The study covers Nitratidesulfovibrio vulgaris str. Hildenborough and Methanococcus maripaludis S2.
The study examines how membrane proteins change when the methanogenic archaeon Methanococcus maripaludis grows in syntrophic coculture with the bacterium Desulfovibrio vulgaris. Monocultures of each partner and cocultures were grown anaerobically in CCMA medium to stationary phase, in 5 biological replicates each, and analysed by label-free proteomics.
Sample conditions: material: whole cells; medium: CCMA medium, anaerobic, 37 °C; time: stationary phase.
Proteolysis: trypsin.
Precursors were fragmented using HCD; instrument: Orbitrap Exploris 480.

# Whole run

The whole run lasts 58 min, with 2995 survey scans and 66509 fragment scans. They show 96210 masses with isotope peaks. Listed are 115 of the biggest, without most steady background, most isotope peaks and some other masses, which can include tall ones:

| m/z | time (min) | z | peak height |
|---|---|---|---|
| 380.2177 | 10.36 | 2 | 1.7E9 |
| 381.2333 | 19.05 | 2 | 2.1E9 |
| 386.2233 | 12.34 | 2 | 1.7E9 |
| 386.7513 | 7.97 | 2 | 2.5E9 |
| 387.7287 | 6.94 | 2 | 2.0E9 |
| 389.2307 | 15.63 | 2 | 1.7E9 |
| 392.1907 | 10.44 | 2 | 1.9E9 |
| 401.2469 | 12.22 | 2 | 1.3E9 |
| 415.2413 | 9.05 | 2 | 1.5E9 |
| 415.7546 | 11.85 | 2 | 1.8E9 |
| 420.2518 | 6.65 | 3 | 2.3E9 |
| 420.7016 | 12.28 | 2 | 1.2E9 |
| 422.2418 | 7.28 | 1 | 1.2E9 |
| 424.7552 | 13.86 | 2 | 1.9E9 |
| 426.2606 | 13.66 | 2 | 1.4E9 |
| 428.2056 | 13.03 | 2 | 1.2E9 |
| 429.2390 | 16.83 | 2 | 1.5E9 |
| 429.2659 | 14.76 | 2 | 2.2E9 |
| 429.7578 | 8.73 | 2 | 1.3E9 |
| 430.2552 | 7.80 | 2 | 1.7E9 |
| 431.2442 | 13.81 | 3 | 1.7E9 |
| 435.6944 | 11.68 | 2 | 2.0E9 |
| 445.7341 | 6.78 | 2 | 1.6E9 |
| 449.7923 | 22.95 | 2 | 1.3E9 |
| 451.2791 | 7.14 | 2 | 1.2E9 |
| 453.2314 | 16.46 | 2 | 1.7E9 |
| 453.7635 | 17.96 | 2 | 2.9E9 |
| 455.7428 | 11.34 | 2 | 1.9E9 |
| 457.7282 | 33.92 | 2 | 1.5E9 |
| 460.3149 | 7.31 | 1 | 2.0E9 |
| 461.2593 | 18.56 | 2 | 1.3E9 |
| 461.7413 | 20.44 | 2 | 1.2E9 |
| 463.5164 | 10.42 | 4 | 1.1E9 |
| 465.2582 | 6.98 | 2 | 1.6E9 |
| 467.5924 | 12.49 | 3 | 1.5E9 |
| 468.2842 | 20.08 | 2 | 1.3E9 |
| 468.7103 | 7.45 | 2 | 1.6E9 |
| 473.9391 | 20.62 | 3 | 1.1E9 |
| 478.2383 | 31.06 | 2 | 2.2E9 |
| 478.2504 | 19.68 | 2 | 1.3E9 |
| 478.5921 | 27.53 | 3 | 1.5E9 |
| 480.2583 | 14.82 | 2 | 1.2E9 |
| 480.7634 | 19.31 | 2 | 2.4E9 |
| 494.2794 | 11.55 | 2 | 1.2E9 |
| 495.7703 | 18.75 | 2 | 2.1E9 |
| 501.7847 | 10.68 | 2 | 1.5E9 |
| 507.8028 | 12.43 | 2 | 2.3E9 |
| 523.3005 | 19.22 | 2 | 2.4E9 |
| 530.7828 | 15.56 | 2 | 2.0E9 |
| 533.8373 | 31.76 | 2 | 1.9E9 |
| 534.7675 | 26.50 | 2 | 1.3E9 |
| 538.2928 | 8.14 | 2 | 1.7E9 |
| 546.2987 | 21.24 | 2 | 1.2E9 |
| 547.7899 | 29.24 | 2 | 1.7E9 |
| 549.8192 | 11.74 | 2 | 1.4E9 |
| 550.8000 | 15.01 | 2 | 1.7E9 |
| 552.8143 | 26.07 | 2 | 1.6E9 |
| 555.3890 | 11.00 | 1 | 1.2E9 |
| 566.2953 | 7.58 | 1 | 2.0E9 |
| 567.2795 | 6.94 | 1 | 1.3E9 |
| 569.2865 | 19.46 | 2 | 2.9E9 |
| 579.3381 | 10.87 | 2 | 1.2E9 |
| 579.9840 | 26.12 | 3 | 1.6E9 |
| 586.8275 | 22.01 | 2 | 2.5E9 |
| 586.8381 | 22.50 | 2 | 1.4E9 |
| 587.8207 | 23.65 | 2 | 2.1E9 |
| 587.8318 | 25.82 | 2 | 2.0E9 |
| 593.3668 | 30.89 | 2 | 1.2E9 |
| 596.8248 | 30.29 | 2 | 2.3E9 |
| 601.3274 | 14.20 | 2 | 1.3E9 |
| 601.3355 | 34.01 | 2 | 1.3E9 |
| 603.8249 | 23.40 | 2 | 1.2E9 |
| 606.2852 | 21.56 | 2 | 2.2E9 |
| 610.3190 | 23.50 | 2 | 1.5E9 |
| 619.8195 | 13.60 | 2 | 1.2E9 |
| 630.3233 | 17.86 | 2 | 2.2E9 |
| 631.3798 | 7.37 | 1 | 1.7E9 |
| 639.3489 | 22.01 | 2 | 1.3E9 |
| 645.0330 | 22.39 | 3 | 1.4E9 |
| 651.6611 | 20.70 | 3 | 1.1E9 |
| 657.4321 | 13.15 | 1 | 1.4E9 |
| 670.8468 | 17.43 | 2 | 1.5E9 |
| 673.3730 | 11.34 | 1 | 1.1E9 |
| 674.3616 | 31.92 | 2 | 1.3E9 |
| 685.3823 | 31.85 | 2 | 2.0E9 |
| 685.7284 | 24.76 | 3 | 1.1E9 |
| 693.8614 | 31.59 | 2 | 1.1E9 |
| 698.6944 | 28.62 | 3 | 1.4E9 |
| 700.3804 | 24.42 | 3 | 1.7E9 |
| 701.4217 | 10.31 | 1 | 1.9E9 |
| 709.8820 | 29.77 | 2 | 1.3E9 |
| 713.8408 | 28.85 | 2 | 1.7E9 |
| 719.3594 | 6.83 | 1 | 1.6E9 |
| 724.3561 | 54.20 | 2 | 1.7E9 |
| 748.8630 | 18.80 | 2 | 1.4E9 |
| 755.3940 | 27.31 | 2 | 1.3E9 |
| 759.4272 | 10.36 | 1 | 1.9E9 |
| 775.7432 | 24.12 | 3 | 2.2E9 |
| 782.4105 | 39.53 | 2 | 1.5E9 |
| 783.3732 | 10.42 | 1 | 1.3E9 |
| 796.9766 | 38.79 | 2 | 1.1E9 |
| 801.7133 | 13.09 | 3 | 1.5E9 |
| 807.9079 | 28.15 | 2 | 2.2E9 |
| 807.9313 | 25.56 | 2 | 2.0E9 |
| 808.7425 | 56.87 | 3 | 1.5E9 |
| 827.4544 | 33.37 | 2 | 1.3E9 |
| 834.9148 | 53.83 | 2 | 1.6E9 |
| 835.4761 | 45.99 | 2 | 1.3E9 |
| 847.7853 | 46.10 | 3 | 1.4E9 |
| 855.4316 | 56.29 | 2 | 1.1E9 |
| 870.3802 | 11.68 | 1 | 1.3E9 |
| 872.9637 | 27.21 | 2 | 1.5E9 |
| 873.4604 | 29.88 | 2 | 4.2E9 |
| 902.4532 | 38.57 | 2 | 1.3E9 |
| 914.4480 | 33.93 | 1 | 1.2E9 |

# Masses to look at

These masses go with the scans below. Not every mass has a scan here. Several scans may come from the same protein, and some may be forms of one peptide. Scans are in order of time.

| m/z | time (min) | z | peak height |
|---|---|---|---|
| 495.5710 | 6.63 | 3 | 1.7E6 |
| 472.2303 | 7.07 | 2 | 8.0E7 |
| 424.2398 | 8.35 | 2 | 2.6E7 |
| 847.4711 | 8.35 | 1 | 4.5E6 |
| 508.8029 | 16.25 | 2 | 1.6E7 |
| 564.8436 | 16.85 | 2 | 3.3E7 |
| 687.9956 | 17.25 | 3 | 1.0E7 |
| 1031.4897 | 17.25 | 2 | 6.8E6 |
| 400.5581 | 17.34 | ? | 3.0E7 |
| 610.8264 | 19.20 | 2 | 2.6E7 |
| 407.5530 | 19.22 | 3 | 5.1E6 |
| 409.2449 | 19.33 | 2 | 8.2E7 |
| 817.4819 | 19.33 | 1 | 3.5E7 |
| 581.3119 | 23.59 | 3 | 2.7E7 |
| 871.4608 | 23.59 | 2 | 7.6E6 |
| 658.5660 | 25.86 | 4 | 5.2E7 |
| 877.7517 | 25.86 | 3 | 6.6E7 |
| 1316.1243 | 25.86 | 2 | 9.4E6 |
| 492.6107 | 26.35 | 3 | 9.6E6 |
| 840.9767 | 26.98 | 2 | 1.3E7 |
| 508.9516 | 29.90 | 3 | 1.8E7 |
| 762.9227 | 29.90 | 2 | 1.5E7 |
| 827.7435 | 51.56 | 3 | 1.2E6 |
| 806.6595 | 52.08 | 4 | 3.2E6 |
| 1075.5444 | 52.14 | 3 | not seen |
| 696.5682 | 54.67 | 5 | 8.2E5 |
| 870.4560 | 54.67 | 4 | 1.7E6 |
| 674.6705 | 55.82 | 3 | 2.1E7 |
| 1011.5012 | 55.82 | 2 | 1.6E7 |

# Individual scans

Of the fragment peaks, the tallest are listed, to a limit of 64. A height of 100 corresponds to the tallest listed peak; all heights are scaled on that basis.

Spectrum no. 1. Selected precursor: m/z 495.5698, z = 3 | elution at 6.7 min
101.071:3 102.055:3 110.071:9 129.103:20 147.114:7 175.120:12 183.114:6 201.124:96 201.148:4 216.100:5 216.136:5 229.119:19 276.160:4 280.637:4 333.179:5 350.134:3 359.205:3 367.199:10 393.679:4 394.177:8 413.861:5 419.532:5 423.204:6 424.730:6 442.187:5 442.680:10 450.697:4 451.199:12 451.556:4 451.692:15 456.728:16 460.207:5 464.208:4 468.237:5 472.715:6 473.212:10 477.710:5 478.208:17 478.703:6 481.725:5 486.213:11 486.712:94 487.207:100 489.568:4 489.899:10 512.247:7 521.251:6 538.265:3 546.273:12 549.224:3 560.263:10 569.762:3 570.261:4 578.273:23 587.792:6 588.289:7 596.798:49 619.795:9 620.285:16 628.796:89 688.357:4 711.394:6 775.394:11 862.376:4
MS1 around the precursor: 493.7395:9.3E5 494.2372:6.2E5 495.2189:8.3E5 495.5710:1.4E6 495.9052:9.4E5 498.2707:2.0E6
Best match: DLTNEHSKHM[Oxidation]TR
Confidence: near certain, 99%
From: Small ribosomal subunit protein eS1 (rps3ae, Q6LZG0, Methanococcus maripaludis)
Marked peaks: 102.055: E immonium, 110.071: H immonium, 175.120: y1, 201.124: a2, 216.100: TN internal, 216.136: SK internal, 229.119: b2, 280.637: y4²⁺, 359.205: y3-CH4SO, 419.532: y10³⁺, 423.204: y3, 424.730: y7-CH4SO²⁺, 456.728: y7²⁺, 489.568: p-H2O³⁺, 489.899: p-NH3³⁺, 512.247: y8-H2O²⁺, 521.251: y8²⁺, 546.273: y9-CH4SO²⁺, 560.263: y4, 569.762: y9-NH3²⁺, 570.261: y9-NH3²⁺ M+1, 578.273: y9²⁺, 596.798: y10-CH4SO²⁺, 619.795: y10-H2O²⁺, 620.285: y10-NH3²⁺, 628.796: y10²⁺, 688.357: y5, 711.394: y6-CH4SO, 775.394: y6

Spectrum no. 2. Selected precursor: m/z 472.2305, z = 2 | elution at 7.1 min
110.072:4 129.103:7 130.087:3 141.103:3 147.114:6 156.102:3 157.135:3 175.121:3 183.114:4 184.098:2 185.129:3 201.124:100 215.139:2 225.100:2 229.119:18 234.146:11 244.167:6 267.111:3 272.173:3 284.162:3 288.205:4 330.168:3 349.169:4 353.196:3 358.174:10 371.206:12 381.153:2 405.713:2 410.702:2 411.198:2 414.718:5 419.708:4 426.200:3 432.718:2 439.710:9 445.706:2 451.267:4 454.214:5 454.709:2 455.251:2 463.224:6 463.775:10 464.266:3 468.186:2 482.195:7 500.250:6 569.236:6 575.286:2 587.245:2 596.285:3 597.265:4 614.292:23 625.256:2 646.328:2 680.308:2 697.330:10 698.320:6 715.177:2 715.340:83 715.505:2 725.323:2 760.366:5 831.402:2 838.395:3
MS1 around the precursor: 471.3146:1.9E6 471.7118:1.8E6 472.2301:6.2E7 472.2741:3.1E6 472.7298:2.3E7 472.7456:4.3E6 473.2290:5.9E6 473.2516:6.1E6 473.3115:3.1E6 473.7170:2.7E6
Relative to scan 1, this peptide measures about 541.24 Da lighter. Recurring here: that scan's b2. Shifted by that mass, divided by the ion's charge: that scan's y5 to 147.114 (y1 here), y6 to 234.146 (y2 here), y10²⁺ to 358.174 (y6²⁺ here).
Best match: DLTNEHSK
Confidence: near certain, 99%
From: Small ribosomal subunit protein eS1 (rps3ae, Q6LZG0, Methanococcus maripaludis)
Marked peaks: 110.072: H immonium, 129.103: y1-H2O, 130.087: y1-NH3, 147.114: y1, 201.124: a2, 215.139: LT internal, 225.100: HS internal, 229.119: b2, 234.146: y2, 267.111: EH internal, 330.168: b3, 349.169: y6-H2O²⁺, 353.196: y3-H2O, 358.174: y6²⁺, 371.206: y3, 381.153: NEH internal, 405.713: y7-H2O²⁺, 414.718: y7²⁺, 426.200: b4-H2O, 463.224: p-H2O²⁺, 468.186: NEHS internal, 500.250: y4, 596.285: y5-H2O, 597.265: y5-NH3, 614.292: y5, 697.330: y6-H2O, 698.320: y6-NH3, 715.340: y6

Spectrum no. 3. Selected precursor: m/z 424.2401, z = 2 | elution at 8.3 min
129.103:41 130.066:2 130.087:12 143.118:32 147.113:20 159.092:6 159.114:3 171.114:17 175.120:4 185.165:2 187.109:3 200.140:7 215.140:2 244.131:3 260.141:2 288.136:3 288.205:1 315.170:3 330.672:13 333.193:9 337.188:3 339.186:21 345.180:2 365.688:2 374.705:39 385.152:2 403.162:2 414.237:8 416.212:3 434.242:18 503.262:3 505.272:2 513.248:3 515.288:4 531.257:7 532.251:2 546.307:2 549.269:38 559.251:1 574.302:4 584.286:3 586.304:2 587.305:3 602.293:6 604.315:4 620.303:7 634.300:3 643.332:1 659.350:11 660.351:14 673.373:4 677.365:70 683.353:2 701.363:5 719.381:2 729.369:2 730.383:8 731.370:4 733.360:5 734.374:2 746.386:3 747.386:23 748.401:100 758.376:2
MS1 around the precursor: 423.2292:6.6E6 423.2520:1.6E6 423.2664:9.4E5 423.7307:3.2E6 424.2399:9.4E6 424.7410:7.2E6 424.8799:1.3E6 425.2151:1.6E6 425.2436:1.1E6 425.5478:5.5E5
Best match: VAKDTWK
Confidence: near certain, 99%
From: Small ribosomal subunit protein eS1 (rps3ae, Q6LZG0, Methanococcus maripaludis)
Marked peaks: 129.103: y1-H2O, 130.087: y1-NH3, 143.118: a2, 147.113: y1, 159.092: W immonium, 171.114: b2, 200.140: AK internal, 244.131: KD internal, 260.141: TW-CO internal, 288.136: TW internal, 315.170: AKD internal, 330.672: y5-NH3²⁺, 333.193: y2, 339.186: y5²⁺, 345.180: KDT internal, 374.705: y6²⁺, 385.152: DTW-H2O internal, 403.162: DTW internal, 414.237: b4, 434.242: y3, 515.288: b5, 531.257: y4-H2O, 549.269: y4, 659.350: y5-H2O, 673.373: a6, 677.365: y5, 683.353: b6-H2O, 701.363: b6, 731.370: y6-NH3, 748.401: y6

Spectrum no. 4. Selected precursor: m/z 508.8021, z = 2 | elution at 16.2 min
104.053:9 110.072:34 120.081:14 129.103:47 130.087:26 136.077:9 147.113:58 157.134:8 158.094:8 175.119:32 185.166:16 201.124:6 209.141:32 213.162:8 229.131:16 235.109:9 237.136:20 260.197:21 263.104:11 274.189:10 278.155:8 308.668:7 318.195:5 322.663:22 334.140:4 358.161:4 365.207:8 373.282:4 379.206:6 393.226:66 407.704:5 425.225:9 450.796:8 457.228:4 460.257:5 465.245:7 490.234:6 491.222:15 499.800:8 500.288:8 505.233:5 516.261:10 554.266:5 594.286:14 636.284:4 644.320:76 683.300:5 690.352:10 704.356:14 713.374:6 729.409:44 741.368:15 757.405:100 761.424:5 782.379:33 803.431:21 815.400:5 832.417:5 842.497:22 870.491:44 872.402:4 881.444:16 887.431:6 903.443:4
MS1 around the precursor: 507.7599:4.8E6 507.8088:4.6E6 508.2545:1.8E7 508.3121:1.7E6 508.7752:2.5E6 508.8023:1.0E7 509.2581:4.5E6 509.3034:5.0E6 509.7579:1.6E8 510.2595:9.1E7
Best match: VRMEQIIK
Confidence: likely, 75%
Competing matches: none of these - long shot, 25%
From: Small ribosomal subunit protein eS1 (rps3ae, Q6LZG0, Methanococcus maripaludis), if the peptide is right
Marked peaks: 104.053: M immonium, 129.103: y1-H2O, 130.087: y1-NH3, 147.113: y1, 260.197: y2, 322.663: b5²⁺, 373.282: y3, 379.206: b6²⁺, 499.800: p-H2O²⁺, 500.288: p-NH3²⁺, 516.261: b4, 644.320: b5, 729.409: a6, 757.405: b6, 761.424: y6, 842.497: a7, 870.491: b7
Likely co-fragmented peptide: HVVEEFMK, 2+, precursor 509.76. Ions: 237.136: b2, 278.155: y2, 425.225: y3, 465.245: b4, 554.266: y4, 594.286: b5, 782.379: y6, 872.402: b7, 881.444: y7

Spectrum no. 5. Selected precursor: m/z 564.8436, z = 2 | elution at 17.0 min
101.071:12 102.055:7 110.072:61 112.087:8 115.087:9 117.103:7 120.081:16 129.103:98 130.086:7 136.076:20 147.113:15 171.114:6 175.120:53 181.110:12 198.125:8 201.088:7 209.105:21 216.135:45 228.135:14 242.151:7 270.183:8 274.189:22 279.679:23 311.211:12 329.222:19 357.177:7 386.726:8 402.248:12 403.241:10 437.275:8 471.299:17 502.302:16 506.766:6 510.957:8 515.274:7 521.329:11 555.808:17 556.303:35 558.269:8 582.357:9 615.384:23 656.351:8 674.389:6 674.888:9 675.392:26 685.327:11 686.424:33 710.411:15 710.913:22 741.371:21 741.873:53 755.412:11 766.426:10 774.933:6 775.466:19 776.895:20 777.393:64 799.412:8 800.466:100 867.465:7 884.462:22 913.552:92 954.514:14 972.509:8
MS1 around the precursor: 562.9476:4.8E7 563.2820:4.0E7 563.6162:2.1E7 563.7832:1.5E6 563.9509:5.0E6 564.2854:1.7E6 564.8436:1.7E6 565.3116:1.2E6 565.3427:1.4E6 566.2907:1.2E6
Best match: SKINAIVEVR
Confidence: near certain, 99%
From: Small ribosomal subunit protein eS1 (rps3ae, Q6LZG0, Methanococcus maripaludis)
Marked peaks: 102.055: E immonium, 112.087: R-NH3 immonium, 175.120: y1, 198.125: b2-H2O, 216.135: b2, 274.189: y2, 311.211: b3-H2O, 329.222: b3, 502.302: y4, 521.329: y9²⁺, 615.384: y5, 686.424: y6, 800.466: y7, 913.552: y8

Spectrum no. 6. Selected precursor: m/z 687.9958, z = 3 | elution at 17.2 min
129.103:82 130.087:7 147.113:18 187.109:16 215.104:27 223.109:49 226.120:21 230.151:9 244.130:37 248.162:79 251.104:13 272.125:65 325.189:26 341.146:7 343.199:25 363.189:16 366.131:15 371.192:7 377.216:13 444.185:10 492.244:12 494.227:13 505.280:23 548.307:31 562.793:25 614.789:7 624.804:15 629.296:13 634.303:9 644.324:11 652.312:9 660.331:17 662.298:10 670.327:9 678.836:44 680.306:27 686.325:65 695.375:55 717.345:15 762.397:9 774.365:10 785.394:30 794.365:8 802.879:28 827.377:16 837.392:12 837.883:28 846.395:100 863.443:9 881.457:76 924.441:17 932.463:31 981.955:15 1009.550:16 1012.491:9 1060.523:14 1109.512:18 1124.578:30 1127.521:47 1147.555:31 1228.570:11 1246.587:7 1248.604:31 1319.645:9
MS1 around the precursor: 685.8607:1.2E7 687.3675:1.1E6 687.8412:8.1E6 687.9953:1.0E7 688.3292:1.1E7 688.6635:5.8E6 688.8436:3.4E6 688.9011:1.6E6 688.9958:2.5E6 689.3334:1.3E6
Best match: VDGVSGNNATSQFVGHDTTR
Confidence: near certain, 99%
From: Small ribosomal subunit protein eS1 (rps3ae, Q6LZG0, Methanococcus maripaludis)
Marked peaks: 187.109: a2, 215.104: b2, 244.130: a3, 272.125: b3, 343.199: a4, 371.192: b4, 377.216: y3, 492.244: y4, 624.804: y11²⁺, 629.296: b7, 686.325: y6, 717.345: y13²⁺, 774.365: y14²⁺, 785.394: y7, 794.365: y15-NH3²⁺, 802.879: y15²⁺, 837.392: y16-H2O²⁺, 837.883: y16-NH3²⁺, 846.395: y16²⁺, 924.441: y18²⁺, 932.463: y8, 981.955: y19²⁺, 1060.523: y9, 1147.555: y10, 1248.604: y11, 1319.645: y12
Likely co-fragmented peptide: SYDKWFGKDTK, 2+, precursor 687.84. Ions: 147.113: y1, 248.162: y2, 251.104: b2, 363.189: y3, 366.131: b3, 494.227: b4, 548.307: y5, 680.306: b5, 695.375: y6, 827.377: b6, 881.457: y7, 1009.550: y8, 1012.491: b8, 1124.578: y9, 1127.521: b9, 1228.570: b10

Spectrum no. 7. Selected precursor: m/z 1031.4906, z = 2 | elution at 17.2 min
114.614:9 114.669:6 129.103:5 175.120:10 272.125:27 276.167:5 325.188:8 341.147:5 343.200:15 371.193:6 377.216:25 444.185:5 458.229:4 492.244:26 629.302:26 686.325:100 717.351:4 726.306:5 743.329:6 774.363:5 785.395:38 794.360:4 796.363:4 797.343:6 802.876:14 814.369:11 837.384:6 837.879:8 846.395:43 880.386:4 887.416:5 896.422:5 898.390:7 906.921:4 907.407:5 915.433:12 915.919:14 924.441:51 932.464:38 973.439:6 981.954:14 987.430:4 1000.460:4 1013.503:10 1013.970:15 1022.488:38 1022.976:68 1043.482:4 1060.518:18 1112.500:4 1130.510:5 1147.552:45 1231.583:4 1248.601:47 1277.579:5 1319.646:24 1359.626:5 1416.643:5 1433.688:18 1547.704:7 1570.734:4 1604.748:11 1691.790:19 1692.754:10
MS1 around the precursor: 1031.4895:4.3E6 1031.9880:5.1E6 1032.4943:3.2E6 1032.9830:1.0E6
Same neutral mass as scan 6, at another charge and at about the same time. Shared peaks include that scan's y11, y12, y13²⁺, y14²⁺, y15²⁺, y16²⁺, y18²⁺ and y19²⁺.
Best match: VDGVSGNNATSQFVGHDTTR
Confidence: near certain, 99%
From: Small ribosomal subunit protein eS1 (rps3ae, Q6LZG0, Methanococcus maripaludis)
Marked peaks: 175.120: y1, 272.125: b3, 276.167: y2, 343.200: a4, 371.193: b4, 377.216: y3, 458.229: b5, 492.244: y4, 629.302: y5, 686.325: y6, 717.351: y13²⁺, 726.306: b8-NH3, 743.329: b8, 774.363: y14²⁺, 785.395: y7, 794.360: y15-NH3²⁺, 796.363: b9-H2O, 797.343: b9-NH3, 802.876: y15²⁺, 814.369: b9, 837.384: y16-H2O²⁺, 837.879: y16-NH3²⁺, 846.395: y16²⁺, 887.416: y17-NH3²⁺, 898.390: b10-NH3, 915.919: y18-NH3²⁺, 924.441: y18²⁺, 932.464: y8, 973.439: y19-NH3²⁺, 981.954: y19²⁺, 1022.488: p-H2O²⁺, 1022.976: p-NH3²⁺, 1060.518: y9, 1112.500: b12-H2O, 1130.510: b12, 1147.552: y10, 1231.583: y11-NH3, 1248.601: y11, 1277.579: b13, 1319.646: y12, 1359.626: b14-NH3, 1416.643: b15-NH3, 1433.688: b15, 1570.734: b16, 1604.748: y15, 1691.790: y16

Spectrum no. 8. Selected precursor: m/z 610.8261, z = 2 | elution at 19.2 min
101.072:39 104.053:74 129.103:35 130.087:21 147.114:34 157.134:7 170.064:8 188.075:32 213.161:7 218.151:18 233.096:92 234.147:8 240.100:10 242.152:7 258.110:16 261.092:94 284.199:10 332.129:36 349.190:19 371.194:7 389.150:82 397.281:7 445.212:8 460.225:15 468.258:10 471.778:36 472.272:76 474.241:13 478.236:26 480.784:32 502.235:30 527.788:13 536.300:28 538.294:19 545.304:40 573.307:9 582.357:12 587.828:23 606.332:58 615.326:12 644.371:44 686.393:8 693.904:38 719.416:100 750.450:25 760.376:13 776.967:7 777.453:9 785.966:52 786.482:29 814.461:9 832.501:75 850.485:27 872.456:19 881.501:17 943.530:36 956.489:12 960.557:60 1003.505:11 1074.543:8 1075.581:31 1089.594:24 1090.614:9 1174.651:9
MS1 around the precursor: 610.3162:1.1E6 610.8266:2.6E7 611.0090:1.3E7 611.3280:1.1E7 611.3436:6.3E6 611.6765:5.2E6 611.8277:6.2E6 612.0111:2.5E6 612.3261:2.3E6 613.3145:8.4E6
Best match: MEQIIKEMAK
Confidence: near certain, 99%
From: Small ribosomal subunit protein eS1 (rps3ae, Q6LZG0, Methanococcus maripaludis)
Marked peaks: 101.072: Q immonium, 104.053: M immonium, 129.103: y1-H2O, 130.087: y1-NH3, 147.114: y1, 218.151: y2, 233.096: a2, 240.100: EQ-H2O internal, 242.152: QI internal, 258.110: EQ internal, 261.092: b2, 349.190: y3, 371.194: EQI internal, 389.150: b3, 460.225: y4-H2O, 471.778: y8-H2O²⁺, 472.272: y8-NH3²⁺, 474.241: a4, 478.236: y4, 480.784: y8²⁺, 502.235: b4, 536.300: y9-H2O²⁺, 545.304: y9²⁺, 606.332: y5, 615.326: b5, 719.416: y6, 832.501: y7, 872.456: b7, 943.530: y8-NH3, 960.557: y8, 1003.505: b8, 1074.543: b9, 1089.594: y9
Likely co-fragmented peptide: MEALVLVGHGSRLPHSK, 3+, precursor 611.01. Ions: 234.147: y2, 332.129: b3, 445.212: b4, 468.258: y4, 881.501: y8, 1075.581: y10, 1174.651: y11

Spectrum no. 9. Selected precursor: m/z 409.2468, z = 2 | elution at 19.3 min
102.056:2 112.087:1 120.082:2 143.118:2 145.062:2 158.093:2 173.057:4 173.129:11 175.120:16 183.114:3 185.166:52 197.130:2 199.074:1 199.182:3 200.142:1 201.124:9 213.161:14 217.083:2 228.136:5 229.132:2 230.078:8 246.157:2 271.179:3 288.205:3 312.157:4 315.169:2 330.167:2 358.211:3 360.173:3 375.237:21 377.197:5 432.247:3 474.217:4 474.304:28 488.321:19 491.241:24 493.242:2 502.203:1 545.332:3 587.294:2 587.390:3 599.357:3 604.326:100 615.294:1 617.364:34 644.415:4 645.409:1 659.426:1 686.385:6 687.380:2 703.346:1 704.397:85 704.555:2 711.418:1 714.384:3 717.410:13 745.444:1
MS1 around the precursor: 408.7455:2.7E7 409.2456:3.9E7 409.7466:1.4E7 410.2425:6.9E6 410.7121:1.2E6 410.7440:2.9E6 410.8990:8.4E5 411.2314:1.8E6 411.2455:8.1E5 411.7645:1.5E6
Best match: ISEISLR
Confidence: near certain, 99%
From: Small ribosomal subunit protein eS1 (rps3ae, Q6LZG0, Methanococcus maripaludis)
Marked peaks: 102.056: E immonium, 112.087: R-NH3 immonium, 158.093: y1-NH3, 173.129: a2, 175.120: y1, 183.114: b2-H2O, 199.074: SE-H2O internal, 201.124: b2, 217.083: SE internal, 271.179: y2-NH3, 288.205: y2, 312.157: b3-H2O, 330.167: b3, 358.211: y3-NH3, 375.237: y3, 488.321: y4, 599.357: y5-H2O, 617.364: y5, 686.385: y6-H2O, 704.397: y6
Likely co-fragmented peptide: DGGIVSIR, 2+, precursor 408.73. Ions: 173.057: b2, 230.078: b3, 474.304: y4, 587.390: y5, 644.415: y6

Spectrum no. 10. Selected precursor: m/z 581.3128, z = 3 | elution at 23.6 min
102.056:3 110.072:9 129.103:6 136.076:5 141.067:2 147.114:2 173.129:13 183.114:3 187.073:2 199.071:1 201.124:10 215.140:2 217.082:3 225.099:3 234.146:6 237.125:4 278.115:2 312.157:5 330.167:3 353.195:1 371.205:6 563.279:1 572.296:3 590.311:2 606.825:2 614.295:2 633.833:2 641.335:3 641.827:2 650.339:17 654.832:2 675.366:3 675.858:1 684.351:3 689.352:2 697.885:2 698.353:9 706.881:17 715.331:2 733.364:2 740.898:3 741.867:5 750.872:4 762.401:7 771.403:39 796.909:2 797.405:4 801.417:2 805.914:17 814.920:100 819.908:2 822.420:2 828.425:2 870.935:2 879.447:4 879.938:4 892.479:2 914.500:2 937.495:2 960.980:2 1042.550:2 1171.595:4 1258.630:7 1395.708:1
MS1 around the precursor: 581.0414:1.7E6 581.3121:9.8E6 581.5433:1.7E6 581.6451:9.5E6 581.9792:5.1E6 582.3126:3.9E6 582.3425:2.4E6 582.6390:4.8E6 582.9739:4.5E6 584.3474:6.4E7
Against scan 2, the neutral mass is about 798.47 Da heavier. The peaks in common include scan 2's y1, y2, y3 and y5.
Best match: ISEISLRDLTNEHSK
Confidence: near certain, 99%
From: Small ribosomal subunit protein eS1 (rps3ae, Q6LZG0, Methanococcus maripaludis)
Marked peaks: 102.056: E immonium, 110.072: H immonium, 129.103: y1-H2O, 147.114: y1, 173.129: a2, 183.114: b2-H2O, 199.071: SE-H2O internal, 201.124: b2, 215.140: LT internal, 217.082: SE internal, 225.099: HS internal, 234.146: y2, 312.157: b3-H2O, 330.167: b3, 353.195: y3-H2O, 371.205: y3, 606.825: y10²⁺, 614.295: y5, 641.335: y11-H2O²⁺, 641.827: y11-NH3²⁺, 650.339: y11²⁺, 706.881: y12²⁺, 762.401: y13-H2O²⁺, 771.403: y13²⁺, 805.914: y14-H2O²⁺, 814.920: y14²⁺, 828.425: y7, 914.500: b8

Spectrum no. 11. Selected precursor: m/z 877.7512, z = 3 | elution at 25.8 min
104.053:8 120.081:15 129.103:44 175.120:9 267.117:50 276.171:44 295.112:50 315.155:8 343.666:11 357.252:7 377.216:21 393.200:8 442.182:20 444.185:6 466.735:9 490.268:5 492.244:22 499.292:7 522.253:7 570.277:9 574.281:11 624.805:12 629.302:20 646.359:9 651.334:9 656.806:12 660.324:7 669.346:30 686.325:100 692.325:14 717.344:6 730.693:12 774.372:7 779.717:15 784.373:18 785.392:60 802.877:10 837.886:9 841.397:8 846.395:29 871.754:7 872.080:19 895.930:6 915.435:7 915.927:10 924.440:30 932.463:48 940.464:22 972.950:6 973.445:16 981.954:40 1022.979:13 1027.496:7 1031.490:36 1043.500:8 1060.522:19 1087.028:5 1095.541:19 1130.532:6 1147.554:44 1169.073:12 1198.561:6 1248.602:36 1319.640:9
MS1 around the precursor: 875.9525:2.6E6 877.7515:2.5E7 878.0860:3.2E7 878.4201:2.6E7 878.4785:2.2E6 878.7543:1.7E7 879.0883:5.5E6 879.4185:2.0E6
Relative to scan 7, the neutral mass is about 569.27 Da heavier. Recurring here: scan 7's y11, y12, y13²⁺, y14²⁺, y15²⁺, y16²⁺, y18²⁺ and y19²⁺. Shifted by that mass: scan 7's b3 to 841.397 (b7 here), b4 to 940.464 (b8 here), b5 to 1027.496 (b9 here).
Best match: MYFKVDGVSGNNATSQFVGHDTTR
Confidence: near certain, 99%
From: Small ribosomal subunit protein eS1 (rps3ae, Q6LZG0, Methanococcus maripaludis)
Marked peaks: 104.053: M immonium, 120.081: F immonium, 175.120: y1, 267.117: a2, 276.171: y2, 295.112: b2, 315.155: y5²⁺, 343.666: y6²⁺, 377.216: y3, 393.200: y7²⁺, 442.182: b3, 466.735: y8²⁺, 490.268: FKVD internal, 492.244: y4, 522.253: y9-NH3²⁺, 570.277: b4, 574.281: y10²⁺, 624.805: y11²⁺, 629.302: y5, 651.334: b5-H2O, 656.806: b12²⁺, 660.324: y12²⁺, 669.346: b5, 686.325: y6, 692.325: b13²⁺, 717.344: y13²⁺, 730.693: y21³⁺, 774.372: y14²⁺, 779.717: y22³⁺, 784.373: b6, 785.392: y7, 802.877: y15²⁺, 837.886: y16-NH3²⁺, 841.397: b7, 846.395: y16²⁺, 871.754: p-H2O³⁺, 872.080: p-NH3³⁺, 895.930: y17²⁺, 915.435: y8-NH3, 915.927: y18-NH3²⁺, 924.440: y18²⁺, 932.463: y8, 940.464: b8, 972.950: y19-H2O²⁺, 981.954: y19²⁺, 1022.979: y20-NH3²⁺, 1027.496: b9, 1031.490: y20²⁺, 1043.500: y9-NH3, 1060.522: y9, 1087.028: y21-NH3²⁺, 1095.541: y21²⁺, 1130.532: y10-NH3, 1147.554: y10, 1169.073: y22²⁺, 1198.561: b11, 1248.602: y11, 1319.640: y12

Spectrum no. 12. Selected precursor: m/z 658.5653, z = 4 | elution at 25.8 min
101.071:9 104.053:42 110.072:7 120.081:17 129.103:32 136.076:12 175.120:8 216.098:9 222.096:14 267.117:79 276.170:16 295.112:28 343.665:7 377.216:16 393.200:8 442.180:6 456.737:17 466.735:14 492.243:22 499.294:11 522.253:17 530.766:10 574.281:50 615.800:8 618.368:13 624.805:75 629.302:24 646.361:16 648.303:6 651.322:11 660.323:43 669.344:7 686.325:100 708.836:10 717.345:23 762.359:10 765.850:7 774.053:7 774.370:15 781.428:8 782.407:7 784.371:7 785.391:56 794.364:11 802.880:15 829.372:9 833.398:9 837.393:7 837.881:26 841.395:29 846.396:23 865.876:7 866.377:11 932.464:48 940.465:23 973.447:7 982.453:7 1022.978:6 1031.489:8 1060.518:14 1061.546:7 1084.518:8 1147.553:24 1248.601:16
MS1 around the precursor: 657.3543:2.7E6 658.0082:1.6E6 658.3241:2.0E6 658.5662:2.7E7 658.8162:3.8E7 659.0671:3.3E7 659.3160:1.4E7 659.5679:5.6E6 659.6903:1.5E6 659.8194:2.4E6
The same neutral mass as scan 11, in a different charge state and at about the same time. The peaks in common include that scan's y11, y11²⁺, y12²⁺, y13²⁺, y14²⁺, y15²⁺, y16²⁺ and y20²⁺.
Best match: MYFKVDGVSGNNATSQFVGHDTTR
Confidence: near certain, 99%
From: Small ribosomal subunit protein eS1 (rps3ae, Q6LZG0, Methanococcus maripaludis)
Marked peaks: 101.071: Q immonium, 104.053: M immonium, 110.072: H immonium, 120.081: F immonium, 136.076: Y immonium, 175.120: y1, 216.098: SQ internal, 267.117: a2, 276.170: y2, 295.112: b2, 343.665: y6²⁺, 377.216: y3, 393.200: y7²⁺, 442.180: b3, 466.735: y8²⁺, 492.243: y4, 522.253: y9-NH3²⁺, 530.766: y9²⁺, 574.281: y10²⁺, 615.800: y11-H2O²⁺, 624.805: y11²⁺, 629.302: y5, 660.323: y12²⁺, 669.344: b5, 686.325: y6, 708.836: y13-NH3²⁺, 717.345: y13²⁺, 765.850: y14-NH3²⁺, 774.370: y14²⁺, 784.371: b6, 785.391: y7, 794.364: y15-NH3²⁺, 802.880: y15²⁺, 837.393: y16-H2O²⁺, 837.881: y16-NH3²⁺, 841.395: b7, 846.396: y16²⁺, 932.464: y8, 940.465: b8, 1022.978: y20-NH3²⁺, 1031.489: y20²⁺, 1060.518: y9, 1084.518: b10, 1147.553: y10, 1248.601: y11

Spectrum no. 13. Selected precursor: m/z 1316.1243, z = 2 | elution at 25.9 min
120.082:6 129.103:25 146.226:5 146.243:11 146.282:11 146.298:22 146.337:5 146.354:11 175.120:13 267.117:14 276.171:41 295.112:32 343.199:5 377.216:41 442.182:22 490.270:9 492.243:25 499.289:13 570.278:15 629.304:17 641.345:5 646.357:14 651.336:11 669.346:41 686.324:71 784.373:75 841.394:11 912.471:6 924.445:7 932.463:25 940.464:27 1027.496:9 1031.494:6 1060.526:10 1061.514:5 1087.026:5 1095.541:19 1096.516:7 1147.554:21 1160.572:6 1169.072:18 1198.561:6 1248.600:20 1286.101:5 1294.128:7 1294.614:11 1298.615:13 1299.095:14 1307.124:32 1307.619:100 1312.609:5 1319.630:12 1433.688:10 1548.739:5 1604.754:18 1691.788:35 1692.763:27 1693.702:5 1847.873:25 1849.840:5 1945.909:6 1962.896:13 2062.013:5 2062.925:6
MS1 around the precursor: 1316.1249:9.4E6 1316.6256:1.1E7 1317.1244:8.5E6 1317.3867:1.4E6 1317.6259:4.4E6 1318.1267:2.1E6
The same neutral mass as scan 12, in a different charge state and at about the same time. The peaks in common include scan 12's y4, y5, y6, y8, y9, y10, y11 and y20²⁺.
Best match: MYFKVDGVSGNNATSQFVGHDTTR
Confidence: near certain, 99%
From: Small ribosomal subunit protein eS1 (rps3ae, Q6LZG0, Methanococcus maripaludis)
Marked peaks: 120.082: F immonium, 175.120: y1, 267.117: a2, 276.171: y2, 295.112: b2, 343.199: KVD internal, 377.216: y3, 442.182: b3, 490.270: FKVD internal, 492.243: y4, 570.278: b4, 629.304: y5, 651.336: b5-H2O, 669.346: b5, 686.324: y6, 784.373: b6, 841.394: b7, 912.471: a8, 924.445: y18²⁺, 932.463: y8, 940.464: b8, 1027.496: b9, 1031.494: y20²⁺, 1060.526: y9, 1087.026: y21-NH3²⁺, 1095.541: y21²⁺, 1147.554: y10, 1169.072: y22²⁺, 1198.561: b11, 1248.600: y11, 1307.124: p-H2O²⁺, 1307.619: p-NH3²⁺, 1312.609: b12, 1319.630: y12, 1433.688: y13, 1604.754: y15, 1691.788: y16, 1847.873: y18, 1945.909: b18, 1962.896: y19

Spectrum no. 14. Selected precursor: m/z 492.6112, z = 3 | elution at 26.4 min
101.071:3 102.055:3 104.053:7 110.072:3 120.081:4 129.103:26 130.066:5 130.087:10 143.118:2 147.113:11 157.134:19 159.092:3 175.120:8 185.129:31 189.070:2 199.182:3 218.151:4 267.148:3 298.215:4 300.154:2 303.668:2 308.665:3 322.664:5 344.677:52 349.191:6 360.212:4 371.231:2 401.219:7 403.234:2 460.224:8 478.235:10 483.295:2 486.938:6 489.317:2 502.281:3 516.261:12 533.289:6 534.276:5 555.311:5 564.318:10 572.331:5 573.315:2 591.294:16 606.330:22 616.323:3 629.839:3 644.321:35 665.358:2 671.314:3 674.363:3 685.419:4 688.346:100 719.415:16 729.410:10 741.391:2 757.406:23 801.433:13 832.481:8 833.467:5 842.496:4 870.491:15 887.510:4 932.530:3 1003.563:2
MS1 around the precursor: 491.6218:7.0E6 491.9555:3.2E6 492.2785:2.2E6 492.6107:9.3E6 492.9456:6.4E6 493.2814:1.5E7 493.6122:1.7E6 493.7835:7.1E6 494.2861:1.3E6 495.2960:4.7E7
Relative to scan 8, this peptide measures about 255.17 Da heavier. Recurring here: scan 8's y1, y2, y3, y4, y5 and y6. Shifted by that mass: scan 8's b2 to 516.261 (b4 here), b3 to 644.321 (b5 here), b4 to 757.406 (b6 here), b5 to 870.491 (b7 here).
Best match: VRMEQIIKEMAK
Confidence: near certain, 99%
From: Small ribosomal subunit protein eS1 (rps3ae, Q6LZG0, Methanococcus maripaludis)
Marked peaks: 101.071: Q immonium, 102.055: E immonium, 104.053: M immonium, 129.103: y1-H2O, 130.087: y1-NH3, 147.113: y1, 218.151: y2, 303.668: y5²⁺, 322.664: b5²⁺, 349.191: y3, 360.212: y6²⁺, 371.231: IKE internal, 460.224: y4-H2O, 478.235: y4, 486.938: p-NH3³⁺, 516.261: b4, 555.311: b9-H2O²⁺, 564.318: b9²⁺, 606.330: y5, 616.323: a5, 629.839: b10²⁺, 644.321: b5, 665.358: b11²⁺, 719.415: y6, 729.410: a6, 757.406: b6, 842.496: a7, 870.491: b7
Likely co-fragmented peptide: ALLPGMVER, 2+, precursor 493.28. Ions: 175.120: y1, 185.129: b2, 298.215: b3, 403.234: y3, 534.276: y4, 591.294: y5, 688.346: y6, 801.433: y7

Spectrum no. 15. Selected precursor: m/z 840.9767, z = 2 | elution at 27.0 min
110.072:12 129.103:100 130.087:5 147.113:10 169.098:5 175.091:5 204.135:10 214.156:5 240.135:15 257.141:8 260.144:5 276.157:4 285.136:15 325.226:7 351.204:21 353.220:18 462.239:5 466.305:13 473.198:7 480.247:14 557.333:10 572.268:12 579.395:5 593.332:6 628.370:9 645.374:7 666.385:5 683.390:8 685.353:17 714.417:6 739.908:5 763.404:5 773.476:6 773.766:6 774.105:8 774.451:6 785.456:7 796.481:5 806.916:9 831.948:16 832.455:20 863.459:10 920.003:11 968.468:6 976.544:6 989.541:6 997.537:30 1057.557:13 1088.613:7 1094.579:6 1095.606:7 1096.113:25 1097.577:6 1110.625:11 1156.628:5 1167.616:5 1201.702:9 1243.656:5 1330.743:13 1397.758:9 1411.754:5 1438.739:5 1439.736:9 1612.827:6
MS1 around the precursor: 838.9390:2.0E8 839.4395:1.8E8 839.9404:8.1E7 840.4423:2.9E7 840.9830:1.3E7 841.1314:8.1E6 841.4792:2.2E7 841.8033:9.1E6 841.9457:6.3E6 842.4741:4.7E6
Best match: RVEIFKSEVIEFGK
Confidence: toss-up, 50%
Competing matches: RVEIFKSEVLEFGK - toss-up, 50%
The sequence fits with Ile and with Leu.
From: Small ribosomal subunit protein eS1 (rps3ae, Q6LZG0, Methanococcus maripaludis)
Marked peaks under the best match: 129.103: y1-H2O, 130.087: y1-NH3, 147.113: y1, 204.135: y2, 351.204: y3, 462.239: y4-H2O, 480.247: y4, 593.332: y5, 645.374: b5, 773.476: b6, 832.455: p-NH3²⁺, 989.541: b8, 1088.613: b9, 1201.702: b10, 1330.743: b11

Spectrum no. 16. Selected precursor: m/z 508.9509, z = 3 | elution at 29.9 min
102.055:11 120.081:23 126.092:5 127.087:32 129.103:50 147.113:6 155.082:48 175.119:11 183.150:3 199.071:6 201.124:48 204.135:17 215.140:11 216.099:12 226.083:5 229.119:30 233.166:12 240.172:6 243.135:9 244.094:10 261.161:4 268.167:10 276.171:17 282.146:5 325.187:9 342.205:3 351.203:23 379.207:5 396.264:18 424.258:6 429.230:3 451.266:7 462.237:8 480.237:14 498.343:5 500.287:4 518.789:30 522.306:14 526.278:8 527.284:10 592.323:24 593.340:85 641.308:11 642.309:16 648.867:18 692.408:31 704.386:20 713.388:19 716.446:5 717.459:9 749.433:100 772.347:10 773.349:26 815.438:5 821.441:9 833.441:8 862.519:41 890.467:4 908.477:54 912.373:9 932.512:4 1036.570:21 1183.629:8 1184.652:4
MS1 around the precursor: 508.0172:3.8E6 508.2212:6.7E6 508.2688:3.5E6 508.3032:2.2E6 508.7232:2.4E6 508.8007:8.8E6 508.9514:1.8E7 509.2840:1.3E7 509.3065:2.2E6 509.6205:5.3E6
Best match: VEIFKSEVIEFGK
Confidence: toss-up, 50%
Competing matches: VEIFKSEVLEFGK - toss-up, 50%
The sequence fits with Ile and with Leu.
From: Small ribosomal subunit protein eS1 (rps3ae, Q6LZG0, Methanococcus maripaludis)
Marked peaks under the best match: 102.055: E immonium, 120.081: F immonium, 129.103: y1-H2O, 147.113: y1, 201.124: a2, 204.135: y2, 215.140: EI-CO internal, 229.119: b2, 233.166: IF-CO internal, 243.135: EI internal, 261.161: IF internal, 276.171: FK internal, 342.205: b3, 351.203: y3, 462.237: y4-H2O, 518.789: y9²⁺, 592.323: y10²⁺, 648.867: y11²⁺, 692.408: y6, 713.388: y12²⁺, 815.438: b7-H2O, 821.441: y7, 833.441: b7, 890.467: y8-H2O, 908.477: y8, 932.512: b8, 1036.570: y9, 1183.629: y10
Likely co-fragmented peptide: GPLGVAAYLR, 2+, precursor 508.80. Ions: 155.082: b2, 175.119: y1, 268.167: b3, 325.187: b4, 424.258: b5, 451.266: y3, 522.306: y4, 593.340: y5, 749.433: y7, 862.519: y8

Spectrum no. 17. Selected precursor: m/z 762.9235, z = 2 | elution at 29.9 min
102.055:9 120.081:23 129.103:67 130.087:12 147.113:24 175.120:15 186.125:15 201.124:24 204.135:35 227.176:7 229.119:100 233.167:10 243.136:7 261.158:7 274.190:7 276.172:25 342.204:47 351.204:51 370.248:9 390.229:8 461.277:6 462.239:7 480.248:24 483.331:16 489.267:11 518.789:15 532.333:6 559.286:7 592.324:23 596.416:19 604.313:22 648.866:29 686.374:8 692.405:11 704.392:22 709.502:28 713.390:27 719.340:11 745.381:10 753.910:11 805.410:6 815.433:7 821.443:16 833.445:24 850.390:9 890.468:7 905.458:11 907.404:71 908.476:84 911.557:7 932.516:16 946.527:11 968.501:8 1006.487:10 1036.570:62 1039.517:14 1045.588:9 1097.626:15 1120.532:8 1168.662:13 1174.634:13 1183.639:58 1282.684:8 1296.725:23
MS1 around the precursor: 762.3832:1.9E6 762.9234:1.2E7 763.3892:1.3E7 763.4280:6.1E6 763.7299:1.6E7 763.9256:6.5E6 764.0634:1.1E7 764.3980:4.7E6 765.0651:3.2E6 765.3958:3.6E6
Best match: VEIFKSEVIEFGK
Confidence: toss-up, 50%
Competing matches: VEIFKSEVLEFGK - toss-up, 50%
The sequence fits with Ile and with Leu.
From: Small ribosomal subunit protein eS1 (rps3ae, Q6LZG0, Methanococcus maripaludis)
Marked peaks under the best match: 102.055: E immonium, 120.081: F immonium, 129.103: y1-H2O, 130.087: y1-NH3, 147.113: y1, 186.125: y2-H2O, 201.124: a2, 204.135: y2, 229.119: b2, 243.136: EI internal, 276.172: FK internal, 342.204: b3, 351.204: y3, 462.239: y4-H2O, 480.248: y4, 518.789: y9²⁺, 592.324: y10²⁺, 648.866: y11²⁺, 692.405: y6, 713.390: y12²⁺, 753.910: p-H2O²⁺, 815.433: b7-H2O, 821.443: y7, 833.445: b7, 890.468: y8-H2O, 908.476: y8, 932.516: b8, 1036.570: y9, 1045.588: b9, 1174.634: b10, 1183.639: y10, 1296.725: y11

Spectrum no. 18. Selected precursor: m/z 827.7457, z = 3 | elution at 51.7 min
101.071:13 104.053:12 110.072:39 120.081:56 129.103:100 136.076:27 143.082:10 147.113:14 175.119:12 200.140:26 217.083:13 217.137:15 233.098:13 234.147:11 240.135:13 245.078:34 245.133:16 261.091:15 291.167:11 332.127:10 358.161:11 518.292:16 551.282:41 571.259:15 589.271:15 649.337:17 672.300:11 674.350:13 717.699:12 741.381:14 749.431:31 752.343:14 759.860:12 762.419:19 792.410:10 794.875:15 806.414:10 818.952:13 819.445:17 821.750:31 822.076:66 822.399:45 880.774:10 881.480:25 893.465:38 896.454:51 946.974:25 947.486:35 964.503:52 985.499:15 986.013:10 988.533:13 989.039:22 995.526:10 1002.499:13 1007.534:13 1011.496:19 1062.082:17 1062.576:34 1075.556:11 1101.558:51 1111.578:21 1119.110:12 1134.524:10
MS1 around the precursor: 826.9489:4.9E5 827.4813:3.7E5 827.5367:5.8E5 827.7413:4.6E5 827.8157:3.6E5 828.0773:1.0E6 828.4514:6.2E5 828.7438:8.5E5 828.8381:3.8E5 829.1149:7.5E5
Best match: EMAKETPFAEFVHAMLMGGLGSK
Confidence: near certain, 99%
From: Small ribosomal subunit protein eS1 (rps3ae, Q6LZG0, Methanococcus maripaludis)
Marked peaks: 104.053: M immonium, 110.072: H immonium, 120.081: F immonium, 129.103: y1-H2O, 147.113: y1, 200.140: AK internal, 217.137: ML-CO internal, 233.098: a2, 234.147: y2, 245.133: ML internal, 261.091: b2, 291.167: y3, 332.127: b3, 518.292: y6, 551.282: y11²⁺, 571.259: b5-H2O, 589.271: b5, 649.337: y7, 672.300: b6-H2O, 674.350: y13²⁺, 762.419: y8, 794.875: b14²⁺, 821.750: p-H2O³⁺, 822.076: p-NH3³⁺, 893.465: y9, 896.454: y17²⁺, 946.974: y18²⁺, 947.486: y10-NH3, 964.503: y10, 1002.499: y19-H2O²⁺, 1011.496: y19²⁺, 1075.556: y20²⁺, 1101.558: y11, 1134.524: b10

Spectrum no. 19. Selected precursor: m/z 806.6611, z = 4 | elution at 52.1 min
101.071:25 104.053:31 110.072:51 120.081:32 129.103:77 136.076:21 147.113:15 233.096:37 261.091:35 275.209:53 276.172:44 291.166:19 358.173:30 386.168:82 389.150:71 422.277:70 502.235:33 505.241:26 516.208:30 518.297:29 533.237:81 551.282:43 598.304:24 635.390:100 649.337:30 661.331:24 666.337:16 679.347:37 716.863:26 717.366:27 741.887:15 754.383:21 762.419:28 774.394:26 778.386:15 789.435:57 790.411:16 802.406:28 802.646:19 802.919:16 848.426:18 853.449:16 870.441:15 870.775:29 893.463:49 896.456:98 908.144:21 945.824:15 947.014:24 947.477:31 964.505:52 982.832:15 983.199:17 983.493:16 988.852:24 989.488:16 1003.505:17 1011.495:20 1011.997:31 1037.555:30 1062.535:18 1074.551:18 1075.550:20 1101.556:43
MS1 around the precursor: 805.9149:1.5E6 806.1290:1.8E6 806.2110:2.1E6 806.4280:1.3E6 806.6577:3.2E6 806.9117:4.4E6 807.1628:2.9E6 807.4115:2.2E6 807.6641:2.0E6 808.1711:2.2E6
Relative to scan 18, the neutral mass is about 742.40 Da heavier. Recurring here: scan 18's y8, y9, y10, y11, y11²⁺, y17²⁺, y19²⁺ and y20²⁺. Moved by the same mass: scan 18's b2 to 1003.505 (b8 here), b3 to 1074.551 (b9 here).
Best match: MEQIIKEMAKETPFAEFVHAMLMGGLGSK
Confidence: near certain, 99%
From: Small ribosomal subunit protein eS1 (rps3ae, Q6LZG0, Methanococcus maripaludis)
Marked peaks: 101.071: Q immonium, 104.053: M immonium, 110.072: H immonium, 120.081: F immonium, 129.103: y1-H2O, 147.113: y1, 233.096: a2, 261.091: b2, 291.166: y3, 389.150: b3, 502.235: b4, 518.297: y6, 551.282: y11²⁺, 649.337: y7, 666.337: b11²⁺, 716.863: b12²⁺, 717.366: y20³⁺, 762.419: y8, 774.394: y15²⁺, 802.406: p-NH3⁴⁺, 870.441: y24³⁺, 870.775: y24³⁺ M+1, 893.463: y9, 896.456: y17²⁺, 908.144: y25³⁺, 945.824: y26³⁺, 947.477: y10-NH3, 964.505: y10, 1003.505: b8, 1011.495: y19²⁺, 1011.997: y19²⁺ M+1, 1074.551: b9, 1075.550: y20²⁺, 1101.556: y11

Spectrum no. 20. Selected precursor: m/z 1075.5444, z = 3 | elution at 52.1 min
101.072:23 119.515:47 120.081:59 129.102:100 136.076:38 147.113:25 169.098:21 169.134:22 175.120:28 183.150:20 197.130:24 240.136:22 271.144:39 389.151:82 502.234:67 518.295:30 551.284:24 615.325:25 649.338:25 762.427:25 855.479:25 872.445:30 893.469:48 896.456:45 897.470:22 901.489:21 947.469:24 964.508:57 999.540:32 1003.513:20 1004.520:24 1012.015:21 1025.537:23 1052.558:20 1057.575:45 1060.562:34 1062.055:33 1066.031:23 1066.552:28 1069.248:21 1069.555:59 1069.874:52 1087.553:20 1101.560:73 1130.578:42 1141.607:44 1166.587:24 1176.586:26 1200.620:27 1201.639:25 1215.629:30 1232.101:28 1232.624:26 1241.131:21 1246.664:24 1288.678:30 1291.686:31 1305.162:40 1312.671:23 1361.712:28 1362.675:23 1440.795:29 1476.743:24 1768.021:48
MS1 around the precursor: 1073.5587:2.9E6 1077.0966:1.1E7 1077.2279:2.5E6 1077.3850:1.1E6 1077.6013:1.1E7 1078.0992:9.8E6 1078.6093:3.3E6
Best match: MEQIIKEMAKETPFAEFVHAMLMGGLGSK selected as M+1
Confidence: near certain, 99%
From: Small ribosomal subunit protein eS1 (rps3ae, Q6LZG0, Methanococcus maripaludis)
Marked peaks: 101.072: Q immonium, 120.081: F immonium, 129.102: y1-H2O, 147.113: y1, 389.151: b3, 502.234: b4, 518.295: y6, 551.284: y11²⁺, 615.325: b5, 649.338: y7, 762.427: y8, 872.445: b7, 893.469: y9, 896.456: y17²⁺, 947.469: y10-NH3, 964.508: y10, 1003.513: b8, 1004.520: b8 M+1, 1062.055: b18²⁺, 1066.552: y20-H2O²⁺, 1069.555: p-NH3³⁺, 1101.560: y11, 1130.578: b19²⁺, 1176.586: y22²⁺, 1200.620: y12, 1232.101: y23-H2O²⁺, 1241.131: y23²⁺, 1305.162: y24²⁺, 1361.712: y25²⁺, 1476.743: y14

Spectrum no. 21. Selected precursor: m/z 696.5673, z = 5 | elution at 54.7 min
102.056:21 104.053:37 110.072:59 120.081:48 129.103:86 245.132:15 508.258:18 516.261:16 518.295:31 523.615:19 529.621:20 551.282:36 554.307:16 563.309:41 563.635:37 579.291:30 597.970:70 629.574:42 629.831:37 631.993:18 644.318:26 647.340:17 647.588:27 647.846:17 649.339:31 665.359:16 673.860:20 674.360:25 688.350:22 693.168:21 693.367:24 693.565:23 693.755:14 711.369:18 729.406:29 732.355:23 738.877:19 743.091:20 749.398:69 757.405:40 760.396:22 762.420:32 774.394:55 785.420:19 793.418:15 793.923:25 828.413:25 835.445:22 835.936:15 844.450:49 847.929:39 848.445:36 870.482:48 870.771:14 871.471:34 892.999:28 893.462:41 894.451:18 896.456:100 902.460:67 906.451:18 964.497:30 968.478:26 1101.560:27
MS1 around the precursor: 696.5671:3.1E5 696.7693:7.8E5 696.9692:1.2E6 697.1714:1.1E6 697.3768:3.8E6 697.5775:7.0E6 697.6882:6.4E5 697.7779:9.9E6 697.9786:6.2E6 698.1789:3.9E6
Relative to scan 19, this peptide measures about 255.18 Da heavier. The peaks in common include scan 19's y7, y8, y9, y10, y11, y11²⁺, y15²⁺ and y17²⁺. Shifted by that mass, divided by the ion's charge: that scan's b4 to 757.405 (b6 here), b11²⁺ to 793.923 (b13²⁺ here), b12²⁺ to 844.450 (b14²⁺ here).
Best match: VRMEQIIKEMAKETPFAEFVHAMLMGGLGSK
Confidence: near certain, 99%
From: Small ribosomal subunit protein eS1 (rps3ae, Q6LZG0, Methanococcus maripaludis)
Marked peaks: 102.056: E immonium, 104.053: M immonium, 110.072: H immonium, 120.081: b2-NH3²⁺, 129.103: y1-H2O, 245.132: PF internal, 516.261: b4, 518.295: y6, 529.621: b13³⁺, 551.282: y11²⁺, 563.309: b14³⁺, 597.970: y17³⁺, 629.831: b10²⁺, 644.318: b5, 649.339: y7, 665.359: b11²⁺, 674.360: y13²⁺, 693.168: p-NH3⁵⁺, 693.367: p-NH3⁵⁺ M+1, 693.565: p-NH3⁵⁺ M+2, 711.369: b18³⁺, 729.406: b12²⁺, 738.877: y14²⁺, 757.405: b6, 760.396: b19³⁺, 762.420: y8, 774.394: y15²⁺, 785.420: b13-NH3²⁺, 793.418: b20³⁺, 793.923: b13²⁺, 835.445: b14-H2O²⁺, 835.936: b14-NH3²⁺, 844.450: b14²⁺, 847.929: y16²⁺, 870.482: b7, 893.462: y9, 896.456: y17²⁺, 906.451: b23³⁺, 964.497: y10, 1101.560: y11

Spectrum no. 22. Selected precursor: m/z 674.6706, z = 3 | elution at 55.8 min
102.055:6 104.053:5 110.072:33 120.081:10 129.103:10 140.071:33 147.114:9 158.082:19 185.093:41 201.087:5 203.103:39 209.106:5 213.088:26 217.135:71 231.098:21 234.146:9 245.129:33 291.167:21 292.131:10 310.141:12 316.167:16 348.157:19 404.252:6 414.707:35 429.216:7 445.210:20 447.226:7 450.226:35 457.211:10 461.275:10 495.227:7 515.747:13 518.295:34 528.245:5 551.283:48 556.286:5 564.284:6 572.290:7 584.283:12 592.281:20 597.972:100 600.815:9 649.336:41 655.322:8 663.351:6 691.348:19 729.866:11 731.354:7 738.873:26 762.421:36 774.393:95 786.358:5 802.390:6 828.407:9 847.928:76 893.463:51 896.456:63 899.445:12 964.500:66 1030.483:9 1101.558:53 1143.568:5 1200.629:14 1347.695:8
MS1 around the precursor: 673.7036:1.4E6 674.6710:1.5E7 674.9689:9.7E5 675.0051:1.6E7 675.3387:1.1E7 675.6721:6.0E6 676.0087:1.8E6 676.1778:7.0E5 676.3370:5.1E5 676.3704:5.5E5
Relative to scan 18, the neutral mass is about 459.23 Da lighter. Shared peaks include that scan's y6, y7, y8, y9, y10, y11, y11²⁺ and y17²⁺.
Best match: ETPFAEFVHAMLMGGLGSK
Confidence: near certain, 99%
From: Small ribosomal subunit protein eS1 (rps3ae, Q6LZG0, Methanococcus maripaludis)
Marked peaks: 102.055: a1, 104.053: M immonium, 110.072: H immonium, 120.081: F immonium, 129.103: y1-H2O, 147.114: y1, 201.087: AE internal, 203.103: a2, 209.106: HA internal, 213.088: b2-H2O, 217.135: PF-CO internal, 231.098: b2, 234.146: y2, 245.129: PF internal, 291.167: y3, 310.141: b3-H2O, 316.167: y7-H2O²⁺, 348.157: FAE internal, 404.252: y4, 445.210: PFAE internal, 447.226: AEFV internal, 457.211: b4-H2O, 461.275: y5, 495.227: FAEF internal, 518.295: y6, 528.245: b5-H2O, 551.283: y11²⁺, 592.281: PFAEF internal, 597.972: y17³⁺, 600.815: y12²⁺, 649.336: y7, 691.348: PFAEFV internal, 729.866: y14-H2O²⁺, 738.873: y14²⁺, 762.421: y8, 774.393: y15²⁺, 847.928: y16²⁺, 893.463: y9, 896.456: y17²⁺, 964.500: y10, 1101.558: y11, 1200.629: y12, 1347.695: y13

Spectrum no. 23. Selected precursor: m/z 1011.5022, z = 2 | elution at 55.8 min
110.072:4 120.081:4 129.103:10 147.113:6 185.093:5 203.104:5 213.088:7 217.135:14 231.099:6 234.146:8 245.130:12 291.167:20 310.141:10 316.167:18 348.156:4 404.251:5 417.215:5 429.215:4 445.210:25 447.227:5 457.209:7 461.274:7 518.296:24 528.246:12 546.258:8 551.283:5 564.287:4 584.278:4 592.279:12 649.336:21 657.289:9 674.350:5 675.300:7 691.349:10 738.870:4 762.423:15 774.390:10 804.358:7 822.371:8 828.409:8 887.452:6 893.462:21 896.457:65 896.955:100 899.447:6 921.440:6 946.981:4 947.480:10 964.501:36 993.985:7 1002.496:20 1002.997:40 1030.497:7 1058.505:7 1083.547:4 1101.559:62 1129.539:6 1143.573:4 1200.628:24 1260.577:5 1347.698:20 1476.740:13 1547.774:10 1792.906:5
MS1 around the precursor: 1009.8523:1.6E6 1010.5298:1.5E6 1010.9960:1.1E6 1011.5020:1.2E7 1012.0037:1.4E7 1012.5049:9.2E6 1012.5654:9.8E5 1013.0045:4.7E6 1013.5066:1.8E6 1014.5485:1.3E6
Same neutral mass as scan 22, at another charge and at about the same time. The peaks in common include that scan's y10, y11, y11²⁺, y12, y13, y14²⁺, y15²⁺ and y17²⁺.
Best match: ETPFAEFVHAMLMGGLGSK
Confidence: near certain, 99%
From: Small ribosomal subunit protein eS1 (rps3ae, Q6LZG0, Methanococcus maripaludis)
Marked peaks: 110.072: H immonium, 120.081: F immonium, 129.103: y1-H2O, 147.113: y1, 203.104: a2, 213.088: b2-H2O, 217.135: PF-CO internal, 231.099: b2, 234.146: y2, 245.130: PF internal, 291.167: y3, 310.141: b3-H2O, 316.167: PFA internal, 348.156: FAE internal, 404.251: y4, 417.215: TPFA internal, 445.210: PFAE internal, 447.227: AEFV internal, 457.209: b4-H2O, 461.274: y5, 518.296: y6, 528.246: b5-H2O, 546.258: b5, 551.283: y11²⁺, 592.279: PFAEF internal, 649.336: y7, 657.289: b6-H2O, 674.350: y13²⁺, 675.300: b6, 691.349: PFAEFV internal, 738.870: y14²⁺, 762.423: y8, 774.390: y15²⁺, 804.358: b7-H2O, 822.371: b7, 887.452: y17-H2O²⁺, 893.462: y9, 896.457: y17²⁺, 896.955: y17²⁺ M+1, 921.440: b8, 946.981: y18²⁺, 947.480: y10-NH3, 964.501: y10, 1002.496: p-H2O²⁺, 1002.997: p-H2O²⁺ M+1, 1030.497: a9, 1058.505: b9, 1083.547: y11-H2O, 1101.559: y11, 1129.539: b10, 1200.628: y12, 1260.577: b11, 1347.698: y13, 1476.740: y14, 1547.774: y15

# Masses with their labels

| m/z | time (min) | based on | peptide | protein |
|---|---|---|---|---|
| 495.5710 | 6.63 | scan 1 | DLTNEHSKHM[Oxidation]TR | rps3ae |
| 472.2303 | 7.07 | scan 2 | DLTNEHSK | rps3ae |
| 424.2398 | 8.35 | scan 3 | VAKDTWK | rps3ae |
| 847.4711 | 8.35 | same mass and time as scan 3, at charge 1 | VAKDTWK | rps3ae |
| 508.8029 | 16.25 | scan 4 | VRMEQIIK (uncertain) | rps3ae, if the peptide is right |
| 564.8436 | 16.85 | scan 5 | SKINAIVEVR | rps3ae |
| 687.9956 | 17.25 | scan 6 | VDGVSGNNATSQFVGHDTTR | rps3ae |
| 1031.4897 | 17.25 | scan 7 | VDGVSGNNATSQFVGHDTTR | rps3ae |
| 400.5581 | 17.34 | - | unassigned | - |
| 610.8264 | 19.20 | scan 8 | MEQIIKEMAK | rps3ae |
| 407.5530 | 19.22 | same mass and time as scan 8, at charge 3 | MEQIIKEMAK | rps3ae |
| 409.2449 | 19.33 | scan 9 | ISEISLR | rps3ae |
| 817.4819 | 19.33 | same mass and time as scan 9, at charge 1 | ISEISLR | rps3ae |
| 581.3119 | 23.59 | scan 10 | ISEISLRDLTNEHSK | rps3ae |
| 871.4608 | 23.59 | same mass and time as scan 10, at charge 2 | ISEISLRDLTNEHSK | rps3ae |
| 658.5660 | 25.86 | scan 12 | MYFKVDGVSGNNATSQFVGHDTTR | rps3ae |
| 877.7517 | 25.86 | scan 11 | MYFKVDGVSGNNATSQFVGHDTTR | rps3ae |
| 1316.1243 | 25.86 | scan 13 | MYFKVDGVSGNNATSQFVGHDTTR | rps3ae |
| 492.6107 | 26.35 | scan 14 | VRMEQIIKEMAK | rps3ae |
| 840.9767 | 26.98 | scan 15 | RVEIFKSEVIEFGK (I or L uncertain) | rps3ae |
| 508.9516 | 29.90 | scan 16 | VEIFKSEVIEFGK (I or L uncertain) | rps3ae |
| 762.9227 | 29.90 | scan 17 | VEIFKSEVIEFGK (I or L uncertain) | rps3ae |
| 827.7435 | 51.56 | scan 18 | EMAKETPFAEFVHAMLMGGLGSK | rps3ae |
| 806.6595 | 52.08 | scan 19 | MEQIIKEMAKETPFAEFVHAMLMGGLGSK | rps3ae |
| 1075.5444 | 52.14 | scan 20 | MEQIIKEMAKETPFAEFVHAMLMGGLGSK selected as M+1 | rps3ae |
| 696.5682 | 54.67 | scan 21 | VRMEQIIKEMAKETPFAEFVHAMLMGGLGSK | rps3ae |
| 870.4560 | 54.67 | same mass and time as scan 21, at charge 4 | VRMEQIIKEMAKETPFAEFVHAMLMGGLGSK | rps3ae |
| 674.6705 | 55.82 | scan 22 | ETPFAEFVHAMLMGGLGSK | rps3ae |
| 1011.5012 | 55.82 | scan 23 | ETPFAEFVHAMLMGGLGSK | rps3ae |

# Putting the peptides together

- Scans 1, 2, 3, 5, 6, 7, 8, 9, 10, 11, 12, 13, 14, 15, 16, 17, 18, 19, 20, 21, 22 and 23: 16 peptides of Small ribosomal subunit protein eS1 (rps3ae, Q6LZG0, Methanococcus maripaludis). These scans cover residues 14-20, 53-95, 107-116, 145-175 and 188-201 of its 225 residues. Scan 4 may belong here too.